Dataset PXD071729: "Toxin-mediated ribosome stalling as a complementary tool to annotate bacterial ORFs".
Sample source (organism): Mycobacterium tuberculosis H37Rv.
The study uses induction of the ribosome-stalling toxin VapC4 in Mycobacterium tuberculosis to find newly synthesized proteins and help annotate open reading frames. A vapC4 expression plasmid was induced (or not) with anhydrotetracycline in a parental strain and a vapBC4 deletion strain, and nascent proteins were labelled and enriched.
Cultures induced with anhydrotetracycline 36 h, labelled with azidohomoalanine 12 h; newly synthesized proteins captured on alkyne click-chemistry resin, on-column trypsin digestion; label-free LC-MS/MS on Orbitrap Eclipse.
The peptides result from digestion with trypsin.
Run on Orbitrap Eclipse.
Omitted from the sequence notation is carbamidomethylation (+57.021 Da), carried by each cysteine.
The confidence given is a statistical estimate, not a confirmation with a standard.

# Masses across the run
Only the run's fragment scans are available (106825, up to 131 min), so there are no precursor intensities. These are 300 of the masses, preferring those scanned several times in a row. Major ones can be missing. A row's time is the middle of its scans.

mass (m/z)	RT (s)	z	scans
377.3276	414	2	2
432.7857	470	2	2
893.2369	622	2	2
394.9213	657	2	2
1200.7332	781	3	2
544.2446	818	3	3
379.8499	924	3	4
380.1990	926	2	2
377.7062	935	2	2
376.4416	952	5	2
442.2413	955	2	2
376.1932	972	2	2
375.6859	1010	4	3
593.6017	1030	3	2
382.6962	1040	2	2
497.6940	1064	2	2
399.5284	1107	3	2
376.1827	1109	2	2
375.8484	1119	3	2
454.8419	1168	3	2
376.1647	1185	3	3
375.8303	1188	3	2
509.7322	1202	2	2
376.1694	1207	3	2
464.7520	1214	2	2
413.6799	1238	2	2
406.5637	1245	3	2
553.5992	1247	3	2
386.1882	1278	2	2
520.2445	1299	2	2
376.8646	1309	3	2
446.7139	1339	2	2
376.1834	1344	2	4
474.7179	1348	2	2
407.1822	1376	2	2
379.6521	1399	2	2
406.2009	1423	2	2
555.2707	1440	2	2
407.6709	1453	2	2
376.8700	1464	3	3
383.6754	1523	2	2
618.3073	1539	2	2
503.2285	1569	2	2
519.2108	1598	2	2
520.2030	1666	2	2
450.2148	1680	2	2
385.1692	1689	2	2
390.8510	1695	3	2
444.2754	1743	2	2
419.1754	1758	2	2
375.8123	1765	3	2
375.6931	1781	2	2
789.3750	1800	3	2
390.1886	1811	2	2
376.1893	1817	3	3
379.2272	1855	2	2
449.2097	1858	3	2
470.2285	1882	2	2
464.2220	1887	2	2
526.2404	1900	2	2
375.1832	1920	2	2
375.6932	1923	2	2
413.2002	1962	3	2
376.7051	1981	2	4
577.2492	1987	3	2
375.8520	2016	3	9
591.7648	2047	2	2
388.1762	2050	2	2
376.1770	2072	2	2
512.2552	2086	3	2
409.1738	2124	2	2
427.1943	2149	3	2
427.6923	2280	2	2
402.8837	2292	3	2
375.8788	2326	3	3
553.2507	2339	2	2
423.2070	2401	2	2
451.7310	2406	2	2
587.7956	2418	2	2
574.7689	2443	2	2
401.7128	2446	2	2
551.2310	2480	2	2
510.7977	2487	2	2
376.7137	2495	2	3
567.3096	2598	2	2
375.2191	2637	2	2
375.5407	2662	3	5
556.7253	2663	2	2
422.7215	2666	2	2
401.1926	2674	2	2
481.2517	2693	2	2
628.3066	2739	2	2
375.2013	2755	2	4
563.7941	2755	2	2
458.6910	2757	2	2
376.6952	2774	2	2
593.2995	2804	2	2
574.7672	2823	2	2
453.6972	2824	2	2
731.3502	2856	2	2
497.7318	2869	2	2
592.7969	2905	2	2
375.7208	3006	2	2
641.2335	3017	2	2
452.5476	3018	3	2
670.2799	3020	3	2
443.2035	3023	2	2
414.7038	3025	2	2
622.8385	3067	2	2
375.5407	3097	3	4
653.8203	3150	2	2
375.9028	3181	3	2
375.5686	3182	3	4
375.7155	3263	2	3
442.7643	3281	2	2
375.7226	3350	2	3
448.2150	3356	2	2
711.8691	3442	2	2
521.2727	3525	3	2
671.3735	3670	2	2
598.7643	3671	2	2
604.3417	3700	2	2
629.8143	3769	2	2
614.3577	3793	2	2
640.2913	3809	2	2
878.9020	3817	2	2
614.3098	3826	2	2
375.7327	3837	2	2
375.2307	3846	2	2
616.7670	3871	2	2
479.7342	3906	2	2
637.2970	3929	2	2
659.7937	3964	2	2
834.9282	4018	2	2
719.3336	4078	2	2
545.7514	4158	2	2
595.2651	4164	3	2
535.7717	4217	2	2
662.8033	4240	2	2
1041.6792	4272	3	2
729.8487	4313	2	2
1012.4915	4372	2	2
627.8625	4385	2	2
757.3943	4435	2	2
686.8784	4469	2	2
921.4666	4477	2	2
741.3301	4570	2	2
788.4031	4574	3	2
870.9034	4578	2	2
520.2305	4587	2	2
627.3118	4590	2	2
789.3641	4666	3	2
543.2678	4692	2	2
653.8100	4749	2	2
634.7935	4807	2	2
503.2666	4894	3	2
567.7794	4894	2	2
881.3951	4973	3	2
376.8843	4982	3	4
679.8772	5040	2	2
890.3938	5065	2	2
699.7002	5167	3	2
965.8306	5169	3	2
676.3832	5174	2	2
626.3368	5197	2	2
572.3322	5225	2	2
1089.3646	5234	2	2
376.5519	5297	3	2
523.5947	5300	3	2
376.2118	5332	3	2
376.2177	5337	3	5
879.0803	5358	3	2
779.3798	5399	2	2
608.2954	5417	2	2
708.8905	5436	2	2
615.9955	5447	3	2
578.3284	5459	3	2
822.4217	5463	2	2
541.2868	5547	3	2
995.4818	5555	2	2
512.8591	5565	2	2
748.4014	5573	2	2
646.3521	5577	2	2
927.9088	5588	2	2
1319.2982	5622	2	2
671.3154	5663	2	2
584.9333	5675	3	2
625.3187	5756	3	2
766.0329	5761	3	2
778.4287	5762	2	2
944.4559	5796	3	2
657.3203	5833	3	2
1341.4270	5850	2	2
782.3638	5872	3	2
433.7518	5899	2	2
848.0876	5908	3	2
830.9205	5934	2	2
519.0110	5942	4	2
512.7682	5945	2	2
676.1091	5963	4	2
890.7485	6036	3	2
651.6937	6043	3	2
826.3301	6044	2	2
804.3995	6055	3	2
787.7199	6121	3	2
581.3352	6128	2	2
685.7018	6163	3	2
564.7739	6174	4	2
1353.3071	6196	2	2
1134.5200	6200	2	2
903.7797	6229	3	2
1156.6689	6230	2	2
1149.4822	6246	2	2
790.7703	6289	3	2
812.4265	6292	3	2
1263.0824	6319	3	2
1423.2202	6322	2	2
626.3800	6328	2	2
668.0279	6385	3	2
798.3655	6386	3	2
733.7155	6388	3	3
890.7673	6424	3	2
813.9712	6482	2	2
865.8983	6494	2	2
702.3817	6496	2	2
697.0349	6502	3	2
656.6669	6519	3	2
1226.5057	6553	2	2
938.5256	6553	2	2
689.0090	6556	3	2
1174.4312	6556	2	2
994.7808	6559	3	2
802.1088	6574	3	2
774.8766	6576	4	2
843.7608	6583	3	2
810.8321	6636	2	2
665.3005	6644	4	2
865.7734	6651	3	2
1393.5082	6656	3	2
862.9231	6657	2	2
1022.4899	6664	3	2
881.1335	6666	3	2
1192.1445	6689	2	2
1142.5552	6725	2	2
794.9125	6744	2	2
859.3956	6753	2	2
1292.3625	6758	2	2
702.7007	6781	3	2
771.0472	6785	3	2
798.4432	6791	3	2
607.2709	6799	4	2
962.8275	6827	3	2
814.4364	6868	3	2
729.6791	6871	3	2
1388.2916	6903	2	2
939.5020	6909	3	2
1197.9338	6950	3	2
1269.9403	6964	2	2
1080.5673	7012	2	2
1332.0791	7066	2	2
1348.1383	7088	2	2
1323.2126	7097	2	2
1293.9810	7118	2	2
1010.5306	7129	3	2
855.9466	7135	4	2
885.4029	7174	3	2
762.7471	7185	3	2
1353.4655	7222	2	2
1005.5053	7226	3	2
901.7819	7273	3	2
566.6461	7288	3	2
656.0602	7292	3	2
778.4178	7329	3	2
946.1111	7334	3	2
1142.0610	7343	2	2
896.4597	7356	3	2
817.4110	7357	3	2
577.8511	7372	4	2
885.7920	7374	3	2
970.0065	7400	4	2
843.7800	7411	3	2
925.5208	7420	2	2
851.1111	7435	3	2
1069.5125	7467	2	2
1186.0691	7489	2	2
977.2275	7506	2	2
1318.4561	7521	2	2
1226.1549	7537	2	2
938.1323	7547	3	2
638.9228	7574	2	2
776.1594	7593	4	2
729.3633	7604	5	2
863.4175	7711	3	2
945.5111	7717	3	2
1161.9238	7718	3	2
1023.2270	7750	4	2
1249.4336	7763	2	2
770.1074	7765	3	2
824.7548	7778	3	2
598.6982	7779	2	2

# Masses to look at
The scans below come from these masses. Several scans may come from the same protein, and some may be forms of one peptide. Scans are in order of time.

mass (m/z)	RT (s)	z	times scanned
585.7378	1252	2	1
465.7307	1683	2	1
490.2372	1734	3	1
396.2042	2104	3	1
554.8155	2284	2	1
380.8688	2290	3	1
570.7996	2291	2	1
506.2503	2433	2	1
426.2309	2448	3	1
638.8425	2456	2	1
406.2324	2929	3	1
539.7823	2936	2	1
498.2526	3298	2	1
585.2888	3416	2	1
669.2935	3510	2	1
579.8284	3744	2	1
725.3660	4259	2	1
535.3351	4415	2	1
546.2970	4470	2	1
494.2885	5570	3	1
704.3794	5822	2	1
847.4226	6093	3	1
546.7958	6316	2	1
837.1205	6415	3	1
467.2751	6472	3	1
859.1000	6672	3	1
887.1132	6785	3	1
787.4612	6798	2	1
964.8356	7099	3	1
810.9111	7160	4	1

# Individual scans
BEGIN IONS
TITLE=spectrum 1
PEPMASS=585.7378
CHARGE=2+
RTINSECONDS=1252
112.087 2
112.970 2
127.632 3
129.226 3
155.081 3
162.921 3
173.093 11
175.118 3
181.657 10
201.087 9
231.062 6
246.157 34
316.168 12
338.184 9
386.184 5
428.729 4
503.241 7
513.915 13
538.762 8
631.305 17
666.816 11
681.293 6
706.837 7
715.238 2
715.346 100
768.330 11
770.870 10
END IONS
Labelled peaks:
  112.087 immonium R-NH3
  175.118 y1
  231.062 b2
  338.184 y2
  681.293 y6
  768.330 y7
Candidate peptides:
1. DDATSGNGDYR 90%

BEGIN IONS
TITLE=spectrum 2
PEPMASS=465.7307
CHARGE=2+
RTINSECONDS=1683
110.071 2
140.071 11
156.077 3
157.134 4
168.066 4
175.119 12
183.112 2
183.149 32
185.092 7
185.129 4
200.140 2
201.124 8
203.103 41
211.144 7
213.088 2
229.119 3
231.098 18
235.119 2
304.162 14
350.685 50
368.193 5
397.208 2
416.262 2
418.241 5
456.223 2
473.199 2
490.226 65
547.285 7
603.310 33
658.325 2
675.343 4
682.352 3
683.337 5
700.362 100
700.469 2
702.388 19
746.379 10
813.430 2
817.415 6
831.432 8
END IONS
Labelled peaks:
  175.119 y1
  183.149 int PI-CO
  203.103 a2
  211.144 int PI
  213.088 b2-H2O
  231.098 b2
  304.162 y2
  350.685 y6++
  397.208 int EPIG
  473.199 y4-NH3
  490.226 y4
  603.310 y5
  682.352 y6-H2O
  683.337 y6-NH3
  700.362 y6
Candidate peptides:
1. TEPIGEER 99%
Probable second peptide in the scan: LAAQEGVSR [z=2] - b2 185.129, y4 418.241, y5 547.285, y6 675.343, y7 746.379, y8 817.415

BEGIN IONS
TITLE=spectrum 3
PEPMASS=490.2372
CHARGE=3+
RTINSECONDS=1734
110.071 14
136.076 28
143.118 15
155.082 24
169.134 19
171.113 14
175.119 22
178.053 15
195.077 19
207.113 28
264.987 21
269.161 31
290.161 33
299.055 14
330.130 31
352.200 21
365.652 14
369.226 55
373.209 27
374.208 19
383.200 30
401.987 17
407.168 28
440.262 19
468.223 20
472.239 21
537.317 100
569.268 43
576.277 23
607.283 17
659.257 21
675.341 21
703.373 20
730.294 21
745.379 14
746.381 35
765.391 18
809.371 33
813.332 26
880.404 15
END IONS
Labelled peaks:
  110.071 immonium H
  155.082 a2
  175.119 y1
  269.161 y5++
  330.130 b6++
  352.200 y3-NH3
  365.652 b7++
  369.226 y3
  407.168 b8-H2O++
  440.262 y4
  537.317 y5
  659.257 b6
  730.294 b7
  813.332 b8-H2O
Candidate peptides:
1. (pyro)-QAHHSDATTPAPPR 90%

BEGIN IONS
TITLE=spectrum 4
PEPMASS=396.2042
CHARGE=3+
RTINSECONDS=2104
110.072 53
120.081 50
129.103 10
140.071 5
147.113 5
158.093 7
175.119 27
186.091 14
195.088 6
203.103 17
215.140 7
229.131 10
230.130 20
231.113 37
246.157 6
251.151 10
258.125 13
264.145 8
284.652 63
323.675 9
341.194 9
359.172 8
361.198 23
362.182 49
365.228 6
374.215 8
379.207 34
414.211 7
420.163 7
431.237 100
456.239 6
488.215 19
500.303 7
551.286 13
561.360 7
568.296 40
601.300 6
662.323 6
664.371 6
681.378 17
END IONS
Labelled peaks:
  110.072 immonium H
  120.081 immonium F
  158.093 y1-NH3
  175.119 y1
  195.088 int HG
  229.131 y2-NH3
  246.157 y2
  251.151 int LH
  258.125 b2-H2O
  284.652 y5++
  341.194 y6++
  359.172 b3-H2O
  374.215 y3
  414.211 y4-NH3
  431.237 y4
  456.239 y8++
  488.215 b4-H2O
  568.296 y5
  601.300 b5-H2O
  681.378 y6
Candidate peptides:
1. QFTELHGQAR 99%

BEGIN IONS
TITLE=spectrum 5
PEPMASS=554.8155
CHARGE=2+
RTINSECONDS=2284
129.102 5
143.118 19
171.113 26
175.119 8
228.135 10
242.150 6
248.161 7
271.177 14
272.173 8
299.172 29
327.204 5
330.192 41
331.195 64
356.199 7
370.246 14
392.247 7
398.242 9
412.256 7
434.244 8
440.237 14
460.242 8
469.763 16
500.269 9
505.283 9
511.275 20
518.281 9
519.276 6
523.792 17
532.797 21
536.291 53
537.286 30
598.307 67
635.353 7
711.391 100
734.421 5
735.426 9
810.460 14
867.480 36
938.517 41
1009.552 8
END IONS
Labelled peaks:
  143.118 a2
  171.113 b2
  175.119 y1
  228.135 int AGV
  242.150 b3
  271.177 a4
  299.172 b4
  356.199 y7++
  370.246 a5
  398.242 b5
  434.244 y9++
  440.237 y4
  469.763 y10++
  505.283 y11++
  511.275 y5
  598.307 y6
  711.391 y7
  810.460 y8
  867.480 y9
  938.517 y10
  1009.552 y11
Candidate peptides:
1. VAAGVLSAGHAR 99%

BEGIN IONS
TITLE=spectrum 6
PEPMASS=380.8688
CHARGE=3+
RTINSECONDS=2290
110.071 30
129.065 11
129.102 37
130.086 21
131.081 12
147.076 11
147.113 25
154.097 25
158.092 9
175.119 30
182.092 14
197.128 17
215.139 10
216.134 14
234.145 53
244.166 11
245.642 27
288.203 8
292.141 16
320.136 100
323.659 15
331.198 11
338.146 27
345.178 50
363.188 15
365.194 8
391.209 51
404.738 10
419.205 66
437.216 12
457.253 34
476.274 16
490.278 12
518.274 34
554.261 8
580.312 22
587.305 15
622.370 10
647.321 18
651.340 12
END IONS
Labelled peaks:
  110.071 immonium H
  129.102 y1-H2O
  130.086 y1-NH3
  147.113 y1
  216.134 y2-H2O
  234.145 y2
  320.136 b3-H2O
  338.146 b3
  345.178 y3-H2O
  363.188 y3
  419.205 b4-H2O
  437.216 b4
  476.274 y4
  518.274 b5-H2O
  587.305 y5-H2O
  647.321 b6-H2O
Candidate peptides:
1. EAHVVELESK 99%

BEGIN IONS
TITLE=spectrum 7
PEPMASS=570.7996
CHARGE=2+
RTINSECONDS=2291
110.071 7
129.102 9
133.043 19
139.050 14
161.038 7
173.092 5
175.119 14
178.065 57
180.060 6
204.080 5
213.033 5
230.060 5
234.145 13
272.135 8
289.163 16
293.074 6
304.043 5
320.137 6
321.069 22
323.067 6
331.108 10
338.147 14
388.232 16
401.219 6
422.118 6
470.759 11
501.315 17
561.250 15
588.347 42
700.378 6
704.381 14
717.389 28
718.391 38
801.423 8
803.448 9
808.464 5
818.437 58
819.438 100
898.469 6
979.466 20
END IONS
Labelled peaks:
  110.071 immonium H
  129.102 y1-H2O
  173.092 a2
  234.145 y2
  320.137 b3-H2O
  338.147 b3
  470.759 y8++
  704.381 y6
  803.448 y7
Candidate peptides:
1. EAHVVELESK 90%
Probable second peptide in the scan: CCTESLVNR [z=2] - y1 175.119, y2 289.163, b2 321.069, y3 388.232, b3 422.118, y4 501.315, y5 588.347, y6 717.389, y7 818.437

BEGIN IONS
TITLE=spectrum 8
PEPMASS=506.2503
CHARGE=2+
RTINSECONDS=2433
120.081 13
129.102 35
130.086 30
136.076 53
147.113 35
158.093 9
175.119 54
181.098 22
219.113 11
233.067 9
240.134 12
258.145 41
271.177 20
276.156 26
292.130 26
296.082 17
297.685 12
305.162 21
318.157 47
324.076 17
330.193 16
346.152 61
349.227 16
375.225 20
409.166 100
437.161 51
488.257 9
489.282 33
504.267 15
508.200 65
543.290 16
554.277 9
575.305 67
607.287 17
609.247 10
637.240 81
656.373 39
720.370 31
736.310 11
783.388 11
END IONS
Labelled peaks:
  136.076 immonium Y
  158.093 y1-NH3
  175.119 y1
  292.130 b2
  543.290 y5-CH4SO
  607.287 y5
  656.373 y6-CH4SO
  720.370 y6
Candidate peptides:
1. YQIVM(ox)GER 90%

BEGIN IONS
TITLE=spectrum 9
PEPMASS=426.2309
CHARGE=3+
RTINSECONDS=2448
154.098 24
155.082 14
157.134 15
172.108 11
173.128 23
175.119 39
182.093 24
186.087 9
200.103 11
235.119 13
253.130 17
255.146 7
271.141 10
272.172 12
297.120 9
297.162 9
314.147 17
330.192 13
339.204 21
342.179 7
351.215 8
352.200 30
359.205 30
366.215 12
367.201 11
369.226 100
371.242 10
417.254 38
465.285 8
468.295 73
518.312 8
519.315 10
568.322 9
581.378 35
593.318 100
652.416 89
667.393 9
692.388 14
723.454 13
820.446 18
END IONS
Labelled peaks:
  175.119 y1
  297.162 y5++
  314.147 int GQQ
  342.179 y3-NH3
  359.205 y3
  593.318 y5
  692.388 y6
  820.446 y7
Candidate peptides:
1. ASLGQQVPHPSR 90%
Probable second peptide in the scan: QAAIVPPR [z=2] - b2 200.103, b3 271.141, y2 272.172, y3 369.226, y4 468.295, y5 581.378, y6 652.416, y7 723.454

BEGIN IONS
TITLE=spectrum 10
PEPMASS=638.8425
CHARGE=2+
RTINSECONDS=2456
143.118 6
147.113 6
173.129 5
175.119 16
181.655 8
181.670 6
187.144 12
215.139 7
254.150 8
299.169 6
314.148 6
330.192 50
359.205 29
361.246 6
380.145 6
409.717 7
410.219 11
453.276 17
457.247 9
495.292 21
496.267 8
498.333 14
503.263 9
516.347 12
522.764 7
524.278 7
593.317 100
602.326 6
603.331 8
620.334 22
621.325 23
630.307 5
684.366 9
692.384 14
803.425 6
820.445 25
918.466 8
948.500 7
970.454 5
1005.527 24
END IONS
The same neutral mass as scan 9, at another charge and at about the same time. Recurring here: scan 9's y1, y3, y5, y6 and y7.
Labelled peaks:
  175.119 y1
  254.150 b3-H2O
  299.169 int LGQ
  314.148 int GQQ
  359.205 y3
  457.247 b5
  496.267 y4
  503.263 y9++
  593.317 y5
  603.331 y11++
  684.366 b7
  692.384 y6
  803.425 y7-NH3
  820.445 y7
  918.466 b9
  948.500 y8
  1005.527 y9
Candidate peptides:
1. ASLGQQVPHPSR 99%

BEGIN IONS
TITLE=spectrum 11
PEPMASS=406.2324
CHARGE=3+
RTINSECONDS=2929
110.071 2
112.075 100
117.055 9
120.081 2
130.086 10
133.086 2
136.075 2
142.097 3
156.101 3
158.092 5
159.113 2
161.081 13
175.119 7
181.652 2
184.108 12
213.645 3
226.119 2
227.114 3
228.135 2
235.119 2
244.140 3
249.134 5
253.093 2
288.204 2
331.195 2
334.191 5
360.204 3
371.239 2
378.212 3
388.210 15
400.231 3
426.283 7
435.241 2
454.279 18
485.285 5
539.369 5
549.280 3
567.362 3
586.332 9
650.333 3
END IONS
Labelled peaks:
  158.092 y1-NH3
  175.119 y1
  227.114 b2-NH3
  244.140 b2
  288.204 y2
  371.239 y3-CH4SO
  400.231 precursor-H2O+++
  426.283 a4
  435.241 y3
  454.279 b4
  485.285 y4-CH4SO
  539.369 a5
  549.280 y4
  567.362 b5
  586.332 y5-CH4SO
  650.333 y5
Candidate peptides:
1. SRPLITNM(ox)IR 99%

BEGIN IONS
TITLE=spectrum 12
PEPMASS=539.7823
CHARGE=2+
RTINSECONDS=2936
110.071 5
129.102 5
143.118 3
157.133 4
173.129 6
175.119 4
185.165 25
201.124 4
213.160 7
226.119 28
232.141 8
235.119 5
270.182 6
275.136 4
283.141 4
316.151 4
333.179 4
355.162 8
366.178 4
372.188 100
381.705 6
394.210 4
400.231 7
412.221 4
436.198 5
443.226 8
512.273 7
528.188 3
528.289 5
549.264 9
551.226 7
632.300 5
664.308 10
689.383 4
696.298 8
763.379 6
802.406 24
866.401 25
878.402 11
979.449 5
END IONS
Labelled peaks:
  175.119 y1
  185.165 a2
  213.160 b2
  232.141 y2
  270.182 b3
  275.136 y5++
  549.264 y5
  632.300 y6-CH4SO
  696.298 y6
  802.406 y8-CH4SO
  866.401 y8
Candidate peptides:
1. IVGLM(ox)TTDGR 99%
Probable second peptide in the scan: VTDVLDTCR [z=2] - b2 201.124, b3 316.151, y3 436.198, y4 551.226, y5 664.308, y6 763.379, y7 878.402, y8 979.449

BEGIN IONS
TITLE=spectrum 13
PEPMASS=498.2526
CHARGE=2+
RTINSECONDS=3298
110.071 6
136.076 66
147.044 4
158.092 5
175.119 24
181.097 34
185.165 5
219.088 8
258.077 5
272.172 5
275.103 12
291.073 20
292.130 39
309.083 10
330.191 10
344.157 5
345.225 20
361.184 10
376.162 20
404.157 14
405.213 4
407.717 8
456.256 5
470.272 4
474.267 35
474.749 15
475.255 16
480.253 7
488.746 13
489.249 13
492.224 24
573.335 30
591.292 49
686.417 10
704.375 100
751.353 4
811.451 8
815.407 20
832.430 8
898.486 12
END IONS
Compared with scan 8, the neutral mass is about 16.00 Da lighter. Shared peaks include that scan's b2 and y1. Moved by the same mass: scan 8's y5 to 591.292, y6 to 704.375.
Labelled peaks:
  136.076 immonium Y
  158.092 y1-NH3
  175.119 y1
  275.103 b2-NH3
  292.130 b2
  344.157 y3-NH3
  361.184 y3
  405.213 b3
  407.717 y7-H2O++
  489.249 precursor-H2O++
  492.224 y4
  591.292 y5
  704.375 y6
  815.407 y7-NH3
  832.430 y7
Candidate peptides:
1. YQIVMGER 99%

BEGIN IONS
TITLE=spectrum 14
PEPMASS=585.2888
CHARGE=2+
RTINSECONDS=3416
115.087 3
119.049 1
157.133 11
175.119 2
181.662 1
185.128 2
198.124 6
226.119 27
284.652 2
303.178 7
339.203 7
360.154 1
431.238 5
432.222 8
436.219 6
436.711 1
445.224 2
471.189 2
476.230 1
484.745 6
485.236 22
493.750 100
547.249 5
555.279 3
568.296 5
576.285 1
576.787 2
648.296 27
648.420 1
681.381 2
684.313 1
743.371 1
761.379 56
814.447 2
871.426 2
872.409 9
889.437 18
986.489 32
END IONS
Relative to scan 4, the neutral mass is about 17.03 Da lighter. Shared peaks include scan 4's y1, y4, y5, y5++ and y6.
Labelled peaks:
  175.119 y1
  284.652 y5++
  360.154 b3
  431.238 y4
  471.189 b4-H2O
  568.296 y5
  576.285 precursor-H2O++
  576.787 precursor-H2O++ 13C
  681.381 y6
Candidate peptides:
1. (pyro)-QFTELHGQAR 90%
Probable second peptide in the scan: ALPQLTDEQR [z=2] - b2 185.128, y2 303.178, y3 432.222, y4 547.249, y5 648.296, y6 761.379, y7 889.437, y8 986.489

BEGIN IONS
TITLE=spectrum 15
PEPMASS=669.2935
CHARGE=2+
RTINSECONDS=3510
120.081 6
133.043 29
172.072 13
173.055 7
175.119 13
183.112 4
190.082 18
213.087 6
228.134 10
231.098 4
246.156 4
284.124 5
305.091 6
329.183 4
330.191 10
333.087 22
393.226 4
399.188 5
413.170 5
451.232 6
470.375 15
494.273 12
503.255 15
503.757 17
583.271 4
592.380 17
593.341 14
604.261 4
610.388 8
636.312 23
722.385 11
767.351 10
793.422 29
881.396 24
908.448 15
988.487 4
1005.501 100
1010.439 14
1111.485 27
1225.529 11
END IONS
Labelled peaks:
  120.081 immonium F
  133.043 immonium C(cam)
  173.055 b2
  175.119 y1
  213.087 int PD
  246.156 y2
  284.124 int PDA
  305.091 a3
  333.087 b3
  393.226 y3
  413.170 int PDAE
  494.273 y4
  503.255 y9++
  503.757 y9++ 13C
  583.271 y10++
  593.341 y5
  722.385 y6
  793.422 y7
  908.448 y8
  1005.501 y9
Candidate peptides:
1. DGCPDAEVTFAR 99%

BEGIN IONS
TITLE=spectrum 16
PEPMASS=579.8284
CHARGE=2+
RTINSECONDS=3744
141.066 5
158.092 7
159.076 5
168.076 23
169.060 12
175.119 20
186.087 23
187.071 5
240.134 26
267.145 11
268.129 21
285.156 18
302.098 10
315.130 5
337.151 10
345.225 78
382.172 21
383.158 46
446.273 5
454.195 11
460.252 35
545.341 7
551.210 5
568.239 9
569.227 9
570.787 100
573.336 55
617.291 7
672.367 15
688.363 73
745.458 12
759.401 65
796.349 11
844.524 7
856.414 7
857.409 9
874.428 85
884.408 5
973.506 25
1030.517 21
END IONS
Labelled peaks:
  158.092 a2
  168.076 b2-H2O
  169.060 b2-NH3
  175.119 y1
  186.087 b2
  315.130 b3
  446.273 y4
  545.341 y5
  745.458 y7
  844.524 y8
Candidate peptides:
1. GQEVTVVGTLR 90%

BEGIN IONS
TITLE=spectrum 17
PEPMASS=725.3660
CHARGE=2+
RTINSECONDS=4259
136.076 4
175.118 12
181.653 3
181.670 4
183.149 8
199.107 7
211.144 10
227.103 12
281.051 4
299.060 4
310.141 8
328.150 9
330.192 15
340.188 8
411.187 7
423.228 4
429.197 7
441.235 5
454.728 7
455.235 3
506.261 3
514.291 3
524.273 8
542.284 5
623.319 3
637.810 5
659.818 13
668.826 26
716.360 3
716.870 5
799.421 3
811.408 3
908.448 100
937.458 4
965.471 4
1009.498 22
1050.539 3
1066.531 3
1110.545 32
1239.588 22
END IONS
Labelled peaks:
  175.118 y1
  183.149 a2
  199.107 int TP
  211.144 b2
  227.103 int PE
  310.141 int PET-H2O
  328.150 int PET
  340.188 b3
  423.228 b4-H2O
  429.197 int PETT
  441.235 b4
  454.728 y8++
  514.291 a5
  524.273 b5-H2O
  542.284 b5
  623.319 y5
  659.818 y12-H2O++
  668.826 y12++
  716.360 precursor-H2O++
  908.448 y8
  1009.498 y9
  1110.545 y10
  1239.588 y11
Candidate peptides:
1. LPETTPSTSVFDR 99%

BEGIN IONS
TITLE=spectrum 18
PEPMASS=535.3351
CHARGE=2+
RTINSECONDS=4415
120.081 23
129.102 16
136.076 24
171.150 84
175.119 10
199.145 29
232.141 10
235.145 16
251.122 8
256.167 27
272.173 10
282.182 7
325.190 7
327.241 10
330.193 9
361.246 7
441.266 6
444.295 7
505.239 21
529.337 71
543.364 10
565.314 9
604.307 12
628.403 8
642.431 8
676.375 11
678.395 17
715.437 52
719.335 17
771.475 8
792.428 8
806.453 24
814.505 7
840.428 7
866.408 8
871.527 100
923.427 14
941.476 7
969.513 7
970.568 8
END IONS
Labelled peaks:
  129.102 y1-H2O
  171.150 a2
  199.145 b2
  256.167 b3
  282.182 int PAI
  361.246 y3
  529.337 y5
  628.403 y6
  715.437 y7
  814.505 y8
  871.527 y9
Candidate peptides:
1. VVGVSVPAITK 99%
Probable second peptide in the scan: FGFDVSADGR [z=2] - y1 175.119, y2 232.141, y5 505.239, y6 604.307, y7 719.335, y8 866.408, y9 923.427

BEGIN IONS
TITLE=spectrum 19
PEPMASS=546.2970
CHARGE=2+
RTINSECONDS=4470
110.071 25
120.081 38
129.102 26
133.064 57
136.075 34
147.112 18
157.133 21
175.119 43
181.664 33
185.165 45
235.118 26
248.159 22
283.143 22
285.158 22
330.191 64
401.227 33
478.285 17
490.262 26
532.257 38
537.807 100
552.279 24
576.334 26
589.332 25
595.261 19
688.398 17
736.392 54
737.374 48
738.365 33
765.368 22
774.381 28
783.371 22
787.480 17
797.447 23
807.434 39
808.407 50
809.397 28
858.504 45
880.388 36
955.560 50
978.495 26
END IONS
Labelled peaks:
  120.081 immonium F
  129.102 a2
  175.119 y1
  285.158 b3
  490.262 y4
  589.332 y5
  736.392 y6
  807.434 y7
Candidate peptides:
1. VGQAFVDSLR 99%

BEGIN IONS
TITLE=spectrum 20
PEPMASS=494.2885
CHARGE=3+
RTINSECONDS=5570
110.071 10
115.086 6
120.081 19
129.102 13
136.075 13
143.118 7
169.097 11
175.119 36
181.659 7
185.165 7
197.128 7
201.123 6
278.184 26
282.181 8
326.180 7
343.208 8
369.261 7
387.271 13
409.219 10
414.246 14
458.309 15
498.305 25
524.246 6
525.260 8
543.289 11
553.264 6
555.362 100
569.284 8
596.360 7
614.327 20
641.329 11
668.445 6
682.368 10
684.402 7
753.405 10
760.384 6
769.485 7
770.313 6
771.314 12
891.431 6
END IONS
Labelled peaks:
  115.086 a2
  169.097 int PA
  175.119 y1
  278.184 y5++
  282.181 int IPA
  369.261 y3-H2O
  387.271 y3
  458.309 y4
  555.362 y5
  641.329 b7
  668.445 y6
Candidate peptides:
1. AAQEAGLATIPAIVR 99%
Probable second peptide in the scan: FAHAAALAIAEAPAR [z=3] - y3 343.208, y4 414.246, y5 543.289, b6 569.284, y6 614.327, b7 682.368, b8 753.405

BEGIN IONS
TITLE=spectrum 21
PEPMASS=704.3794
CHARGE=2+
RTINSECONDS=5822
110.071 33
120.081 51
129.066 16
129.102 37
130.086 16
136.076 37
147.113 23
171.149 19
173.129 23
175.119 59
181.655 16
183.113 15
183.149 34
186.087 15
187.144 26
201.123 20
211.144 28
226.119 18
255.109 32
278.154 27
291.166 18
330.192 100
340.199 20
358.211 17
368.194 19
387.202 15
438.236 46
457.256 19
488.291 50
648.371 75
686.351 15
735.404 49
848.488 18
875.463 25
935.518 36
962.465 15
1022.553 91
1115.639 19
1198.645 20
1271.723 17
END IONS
Labelled peaks:
  120.081 immonium F
  129.066 b2
  129.102 y1-H2O
  130.086 y1-NH3
  147.113 y1
  173.129 int SL-CO
  183.113 int SL-H2O
  183.149 int PL-CO
  186.087 b3
  201.123 int SL
  211.144 int PL
  255.109 b4-H2O
  291.166 y3
  358.211 int PLF
  368.194 b5-H2O
  438.236 y4
  648.371 y6
  735.404 y7
  848.488 y8
  935.518 y9
  1022.553 y10
Candidate peptides:
1. AGGSLSSLSPLFGSK 99%

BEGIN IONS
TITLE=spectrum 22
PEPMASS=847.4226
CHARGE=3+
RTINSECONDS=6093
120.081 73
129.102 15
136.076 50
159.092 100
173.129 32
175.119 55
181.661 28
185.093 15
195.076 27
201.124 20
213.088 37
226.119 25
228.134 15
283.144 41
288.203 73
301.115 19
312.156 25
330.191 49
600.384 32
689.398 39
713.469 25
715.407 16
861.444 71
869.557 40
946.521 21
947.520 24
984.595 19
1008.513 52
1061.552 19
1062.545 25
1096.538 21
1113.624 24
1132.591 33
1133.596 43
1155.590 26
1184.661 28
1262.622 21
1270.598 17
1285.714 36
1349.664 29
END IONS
Labelled peaks:
  120.081 immonium F
  129.102 y1-H2O
  136.076 immonium Y
  213.088 b2-H2O
  301.115 int DNA
  312.156 b3-H2O
  600.384 y5
  713.469 y6
  869.557 y8
  984.595 y9
  1113.624 y10
  1155.590 y21++
  1184.661 y11
  1285.714 y12
Candidate peptides:
1. ETVVDNAFESYTAEDGVISIRPK 90%

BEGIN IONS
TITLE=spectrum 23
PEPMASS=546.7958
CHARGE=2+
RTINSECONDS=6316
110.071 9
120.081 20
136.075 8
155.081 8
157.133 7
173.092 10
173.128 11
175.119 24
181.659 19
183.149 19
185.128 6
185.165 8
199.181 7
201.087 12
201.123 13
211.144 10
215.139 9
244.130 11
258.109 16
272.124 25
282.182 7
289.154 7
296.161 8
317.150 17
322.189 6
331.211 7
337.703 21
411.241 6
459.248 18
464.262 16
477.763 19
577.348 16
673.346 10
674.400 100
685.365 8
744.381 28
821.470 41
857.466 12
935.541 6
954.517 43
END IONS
Labelled peaks:
  120.081 immonium F
  157.133 int LA-CO
  175.119 y1
  183.149 int PL-CO
  185.128 int LA
  211.144 int PL
  244.130 a3
  272.124 b3
  282.182 int PLA
  322.189 y2
  337.703 y6++
  411.241 y7++
  464.262 y4
  577.348 y5
  674.400 y6
  821.470 y7
Candidate peptides:
1. DGVFPLAAFR 99%

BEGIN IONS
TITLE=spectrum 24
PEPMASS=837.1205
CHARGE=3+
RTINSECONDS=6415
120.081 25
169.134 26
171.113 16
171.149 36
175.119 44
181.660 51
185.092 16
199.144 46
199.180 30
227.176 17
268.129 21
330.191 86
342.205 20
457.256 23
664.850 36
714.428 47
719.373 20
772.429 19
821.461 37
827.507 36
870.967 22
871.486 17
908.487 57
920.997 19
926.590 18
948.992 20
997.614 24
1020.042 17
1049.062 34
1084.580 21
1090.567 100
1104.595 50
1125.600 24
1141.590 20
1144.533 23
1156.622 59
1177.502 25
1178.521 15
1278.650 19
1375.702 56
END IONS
Labelled peaks:
  175.119 y1
  199.180 a2
  227.176 b2
  342.205 b3
  664.850 y13++
  772.429 y8
  870.967 y17++
  1020.042 y20++
  1141.590 y23++
Candidate peptides:
1. LLDAGAQVVVVDLRGDDVVGGLGDR isolated at M+1 90%

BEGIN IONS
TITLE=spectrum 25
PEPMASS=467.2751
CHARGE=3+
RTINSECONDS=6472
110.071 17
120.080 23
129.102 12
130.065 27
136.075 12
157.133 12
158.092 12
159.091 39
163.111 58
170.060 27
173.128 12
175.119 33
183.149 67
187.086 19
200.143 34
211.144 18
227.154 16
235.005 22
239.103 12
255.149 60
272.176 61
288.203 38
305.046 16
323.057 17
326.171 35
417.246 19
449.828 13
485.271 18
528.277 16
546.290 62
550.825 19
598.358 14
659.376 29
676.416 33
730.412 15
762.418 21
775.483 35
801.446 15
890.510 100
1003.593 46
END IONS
Labelled peaks:
  129.102 y1-H2O
  136.075 immonium Y
  159.091 immonium W
  272.176 a2
  326.171 int PLD
  550.825 y9++
  598.358 y10-H2O++
  676.416 y5
  775.483 y6
  890.510 y7
  1003.593 y8
Candidate peptides:
1. WLPLDVYRPLK 98%

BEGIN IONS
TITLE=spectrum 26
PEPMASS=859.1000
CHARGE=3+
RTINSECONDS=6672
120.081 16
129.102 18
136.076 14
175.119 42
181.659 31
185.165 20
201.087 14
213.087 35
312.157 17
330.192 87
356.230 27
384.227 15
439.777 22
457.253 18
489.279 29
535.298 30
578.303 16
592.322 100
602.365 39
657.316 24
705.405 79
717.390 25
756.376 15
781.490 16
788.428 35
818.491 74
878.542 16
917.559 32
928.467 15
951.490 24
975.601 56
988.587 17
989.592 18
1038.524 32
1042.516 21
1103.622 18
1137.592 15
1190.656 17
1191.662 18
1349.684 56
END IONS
Labelled peaks:
  136.076 immonium Y
  175.119 y1
  201.087 b2
  312.157 int VPD
  489.279 y5
  602.365 y6
  657.316 b6
  717.390 y7
  756.376 b7
  788.428 y8
  951.490 y9
  1038.524 y10
  1137.592 y11
  1349.684 y13
Candidate peptides:
1. AEVEDLVLEEVPDVSYADIGGLSR 99%
Probable second peptide in the scan: GVGGITETNVNLASASDAVIIGFNVR [z=3] - b5 384.227, y4 535.298, y5 592.322, y6 705.405, y7 818.491, y8 917.559, b11 1042.516, y10 1103.622, y11 1190.656

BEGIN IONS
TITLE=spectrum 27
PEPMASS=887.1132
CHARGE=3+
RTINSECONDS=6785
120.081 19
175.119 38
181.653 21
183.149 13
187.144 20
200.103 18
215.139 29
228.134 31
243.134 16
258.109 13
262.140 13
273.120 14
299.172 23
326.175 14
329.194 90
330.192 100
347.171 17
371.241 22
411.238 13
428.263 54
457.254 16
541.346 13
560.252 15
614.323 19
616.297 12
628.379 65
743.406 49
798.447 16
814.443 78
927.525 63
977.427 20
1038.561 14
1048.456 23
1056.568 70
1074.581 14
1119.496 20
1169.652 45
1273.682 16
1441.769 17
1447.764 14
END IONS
Labelled peaks:
  120.081 immonium F
  175.119 y1
  200.103 int AQ
  215.139 int LE-CO
  243.134 int LE
  273.120 int SNA
  299.172 int NAL
  347.171 b3
  371.241 y3
  411.238 y4-NH3
  428.263 y4
  541.346 y5
  628.379 y6
  743.406 y7
  814.443 y8
  927.525 y9
  977.427 b9
  1038.561 y10-H2O
  1048.456 b10
  1056.568 y10
  1119.496 b11
  1169.652 y11
  1441.769 y14
Candidate peptides:
1. FAQADVTDEAAVSNALELADSLGPVR 99%

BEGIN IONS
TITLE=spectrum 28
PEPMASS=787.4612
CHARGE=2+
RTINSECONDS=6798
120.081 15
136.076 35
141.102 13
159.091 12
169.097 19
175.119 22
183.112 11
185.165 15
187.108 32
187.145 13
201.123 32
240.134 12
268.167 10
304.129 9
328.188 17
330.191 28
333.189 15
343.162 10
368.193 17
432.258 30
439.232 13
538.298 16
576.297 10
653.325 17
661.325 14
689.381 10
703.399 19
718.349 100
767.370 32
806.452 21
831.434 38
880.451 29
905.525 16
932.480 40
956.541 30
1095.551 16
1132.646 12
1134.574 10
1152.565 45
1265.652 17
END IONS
Labelled peaks:
  120.081 immonium F
  175.119 y1
  185.165 a2
  328.188 b3
  806.452 y7
  905.525 y8
  1132.646 y10
Candidate peptides:
1. IVDINLVGTFNVLR isolated at M+1 80%

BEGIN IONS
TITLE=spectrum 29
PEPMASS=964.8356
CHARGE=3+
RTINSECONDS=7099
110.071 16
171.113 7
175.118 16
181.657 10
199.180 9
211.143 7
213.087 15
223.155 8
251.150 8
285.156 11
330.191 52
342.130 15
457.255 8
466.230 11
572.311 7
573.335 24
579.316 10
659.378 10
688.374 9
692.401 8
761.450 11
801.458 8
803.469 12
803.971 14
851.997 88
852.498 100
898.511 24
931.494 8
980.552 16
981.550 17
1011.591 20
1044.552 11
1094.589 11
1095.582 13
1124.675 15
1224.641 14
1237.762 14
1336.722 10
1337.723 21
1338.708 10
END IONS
Labelled peaks:
  110.071 immonium H
  171.113 b2
  175.118 y1
  285.156 b3
  573.335 y5
  980.552 y9-CH4SO
  981.550 y9-CH4SO 13C
  1044.552 y9
  1094.589 y10-CH4SO
  1336.722 y12-CH4SO
Candidate peptides:
1. LGNPDEYGALVLHIIENPM(ox)LNGEVIR 60%
Probable second peptide in the scan: ILPPDGVLLLHTITGLTR [z=2] - b7 692.401, y7 761.450, y8 898.511, y9 1011.591, y10 1124.675, y11 1237.762

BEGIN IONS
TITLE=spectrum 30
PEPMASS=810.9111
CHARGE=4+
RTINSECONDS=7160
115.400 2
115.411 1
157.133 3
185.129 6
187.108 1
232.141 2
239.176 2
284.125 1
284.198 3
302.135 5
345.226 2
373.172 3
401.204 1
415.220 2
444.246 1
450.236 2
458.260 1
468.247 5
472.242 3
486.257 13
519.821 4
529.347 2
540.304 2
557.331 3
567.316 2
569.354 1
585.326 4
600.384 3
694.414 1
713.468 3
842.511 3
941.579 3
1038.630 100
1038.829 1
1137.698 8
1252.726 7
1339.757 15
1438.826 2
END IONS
Labelled peaks: no assignments
Candidate peptides:
1. VQLNPLEEAAAYQQLLDEFGVTHDELAAR 60%

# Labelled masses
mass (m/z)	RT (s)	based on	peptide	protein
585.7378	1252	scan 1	DDATSGNGDYR	Possible transcriptional regulatory protein (O06299)
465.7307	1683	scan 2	TEPIGEER	Rv1144
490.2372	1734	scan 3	(pyro)-QAHHSDATTPAPPR	parB
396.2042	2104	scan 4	QFTELHGQAR	Possible transcriptional regulatory protein (O06299)
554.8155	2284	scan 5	VAAGVLSAGHAR	parB
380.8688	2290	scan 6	EAHVVELESK	Possible transcriptional regulatory protein (O06299)
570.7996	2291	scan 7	EAHVVELESK	Possible transcriptional regulatory protein (O06299)
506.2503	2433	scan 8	YQIVM(ox)GER	parB
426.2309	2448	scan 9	ASLGQQVPHPSR	Rv1144
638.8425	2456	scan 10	ASLGQQVPHPSR	Rv1144
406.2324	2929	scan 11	SRPLITNM(ox)IR	parB
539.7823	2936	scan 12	IVGLM(ox)TTDGR	parB
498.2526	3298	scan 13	YQIVMGER	parB
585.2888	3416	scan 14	(pyro)-QFTELHGQAR	Possible transcriptional regulatory protein (O06299)
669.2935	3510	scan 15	DGCPDAEVTFAR	cut3
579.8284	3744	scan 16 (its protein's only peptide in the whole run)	GQEVTVVGTLR	Conserved protein (O07196) (rests on one peptide)
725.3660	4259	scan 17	LPETTPSTSVFDR	Possible transcriptional regulatory protein (O06299)
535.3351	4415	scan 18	VVGVSVPAITK	Possible transcriptional regulatory protein (O06299)
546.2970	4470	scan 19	VGQAFVDSLR	cut3
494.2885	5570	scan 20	AAQEAGLATIPAIVR	parB
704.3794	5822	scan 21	AGGSLSSLSPLFGSK	cut3
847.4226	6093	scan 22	ETVVDNAFESYTAEDGVISIRPK	Possible transcriptional regulatory protein (O06299)
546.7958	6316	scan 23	DGVFPLAAFR	Rv1144
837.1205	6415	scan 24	LLDAGAQVVVVDLRGDDVVGGLGDR isolated at M+1	Rv1144
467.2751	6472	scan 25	WLPLDVYRPLK	Uncharacterized protein (O07804)
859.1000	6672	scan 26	AEVEDLVLEEVPDVSYADIGGLSR	mpa
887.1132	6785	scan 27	FAQADVTDEAAVSNALELADSLGPVR	Rv1144
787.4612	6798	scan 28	IVDINLVGTFNVLR isolated at M+1 (uncertain)	Rv1144, if the peptide is right
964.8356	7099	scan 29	LGNPDEYGALVLHIIENPM(ox)LNGEVIR (uncertain)	Rv1144, if the peptide is right
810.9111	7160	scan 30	VQLNPLEEAAAYQQLLDEFGVTHDELAAR (uncertain)	parB, if the peptide is right

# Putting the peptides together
- Scans 1, 4, 6, 7, 14, 17, 18 and 22: 6 peptides of Possible transcriptional regulatory protein (Rv0348, O06299). These scans cover residues 12-22, 26-38, 45-54, 59-68, 97-107 and 194-216 of its 217 residues.
- Scans 2, 9, 10, 23, 24 and 27: 5 peptides of Uncharacterized oxidoreductase Rv1144 (Rv1144, P9WGQ7). These scans cover residues 25-49, 52-77, 95-104, 128-135 and 203-214 of its 250 residues. Scans 28 and 29 may belong here too.
- Scans 3, 5, 8, 11, 12, 13 and 20: 6 peptides of Probable chromosome-partitioning protein ParB (parB, P9WIJ9). These scans cover residues 114-121, 125-139, 190-199, 211-222, 265-278 and 326-335 of its 344 residues. Scan 30 may belong here too.
- Scans 15, 19 and 21: 3 peptides of Probable carboxylesterase Culp3 (cut3, P9WP39). These scans cover residues 42-53, 64-73 and 169-183 of its 262 residues.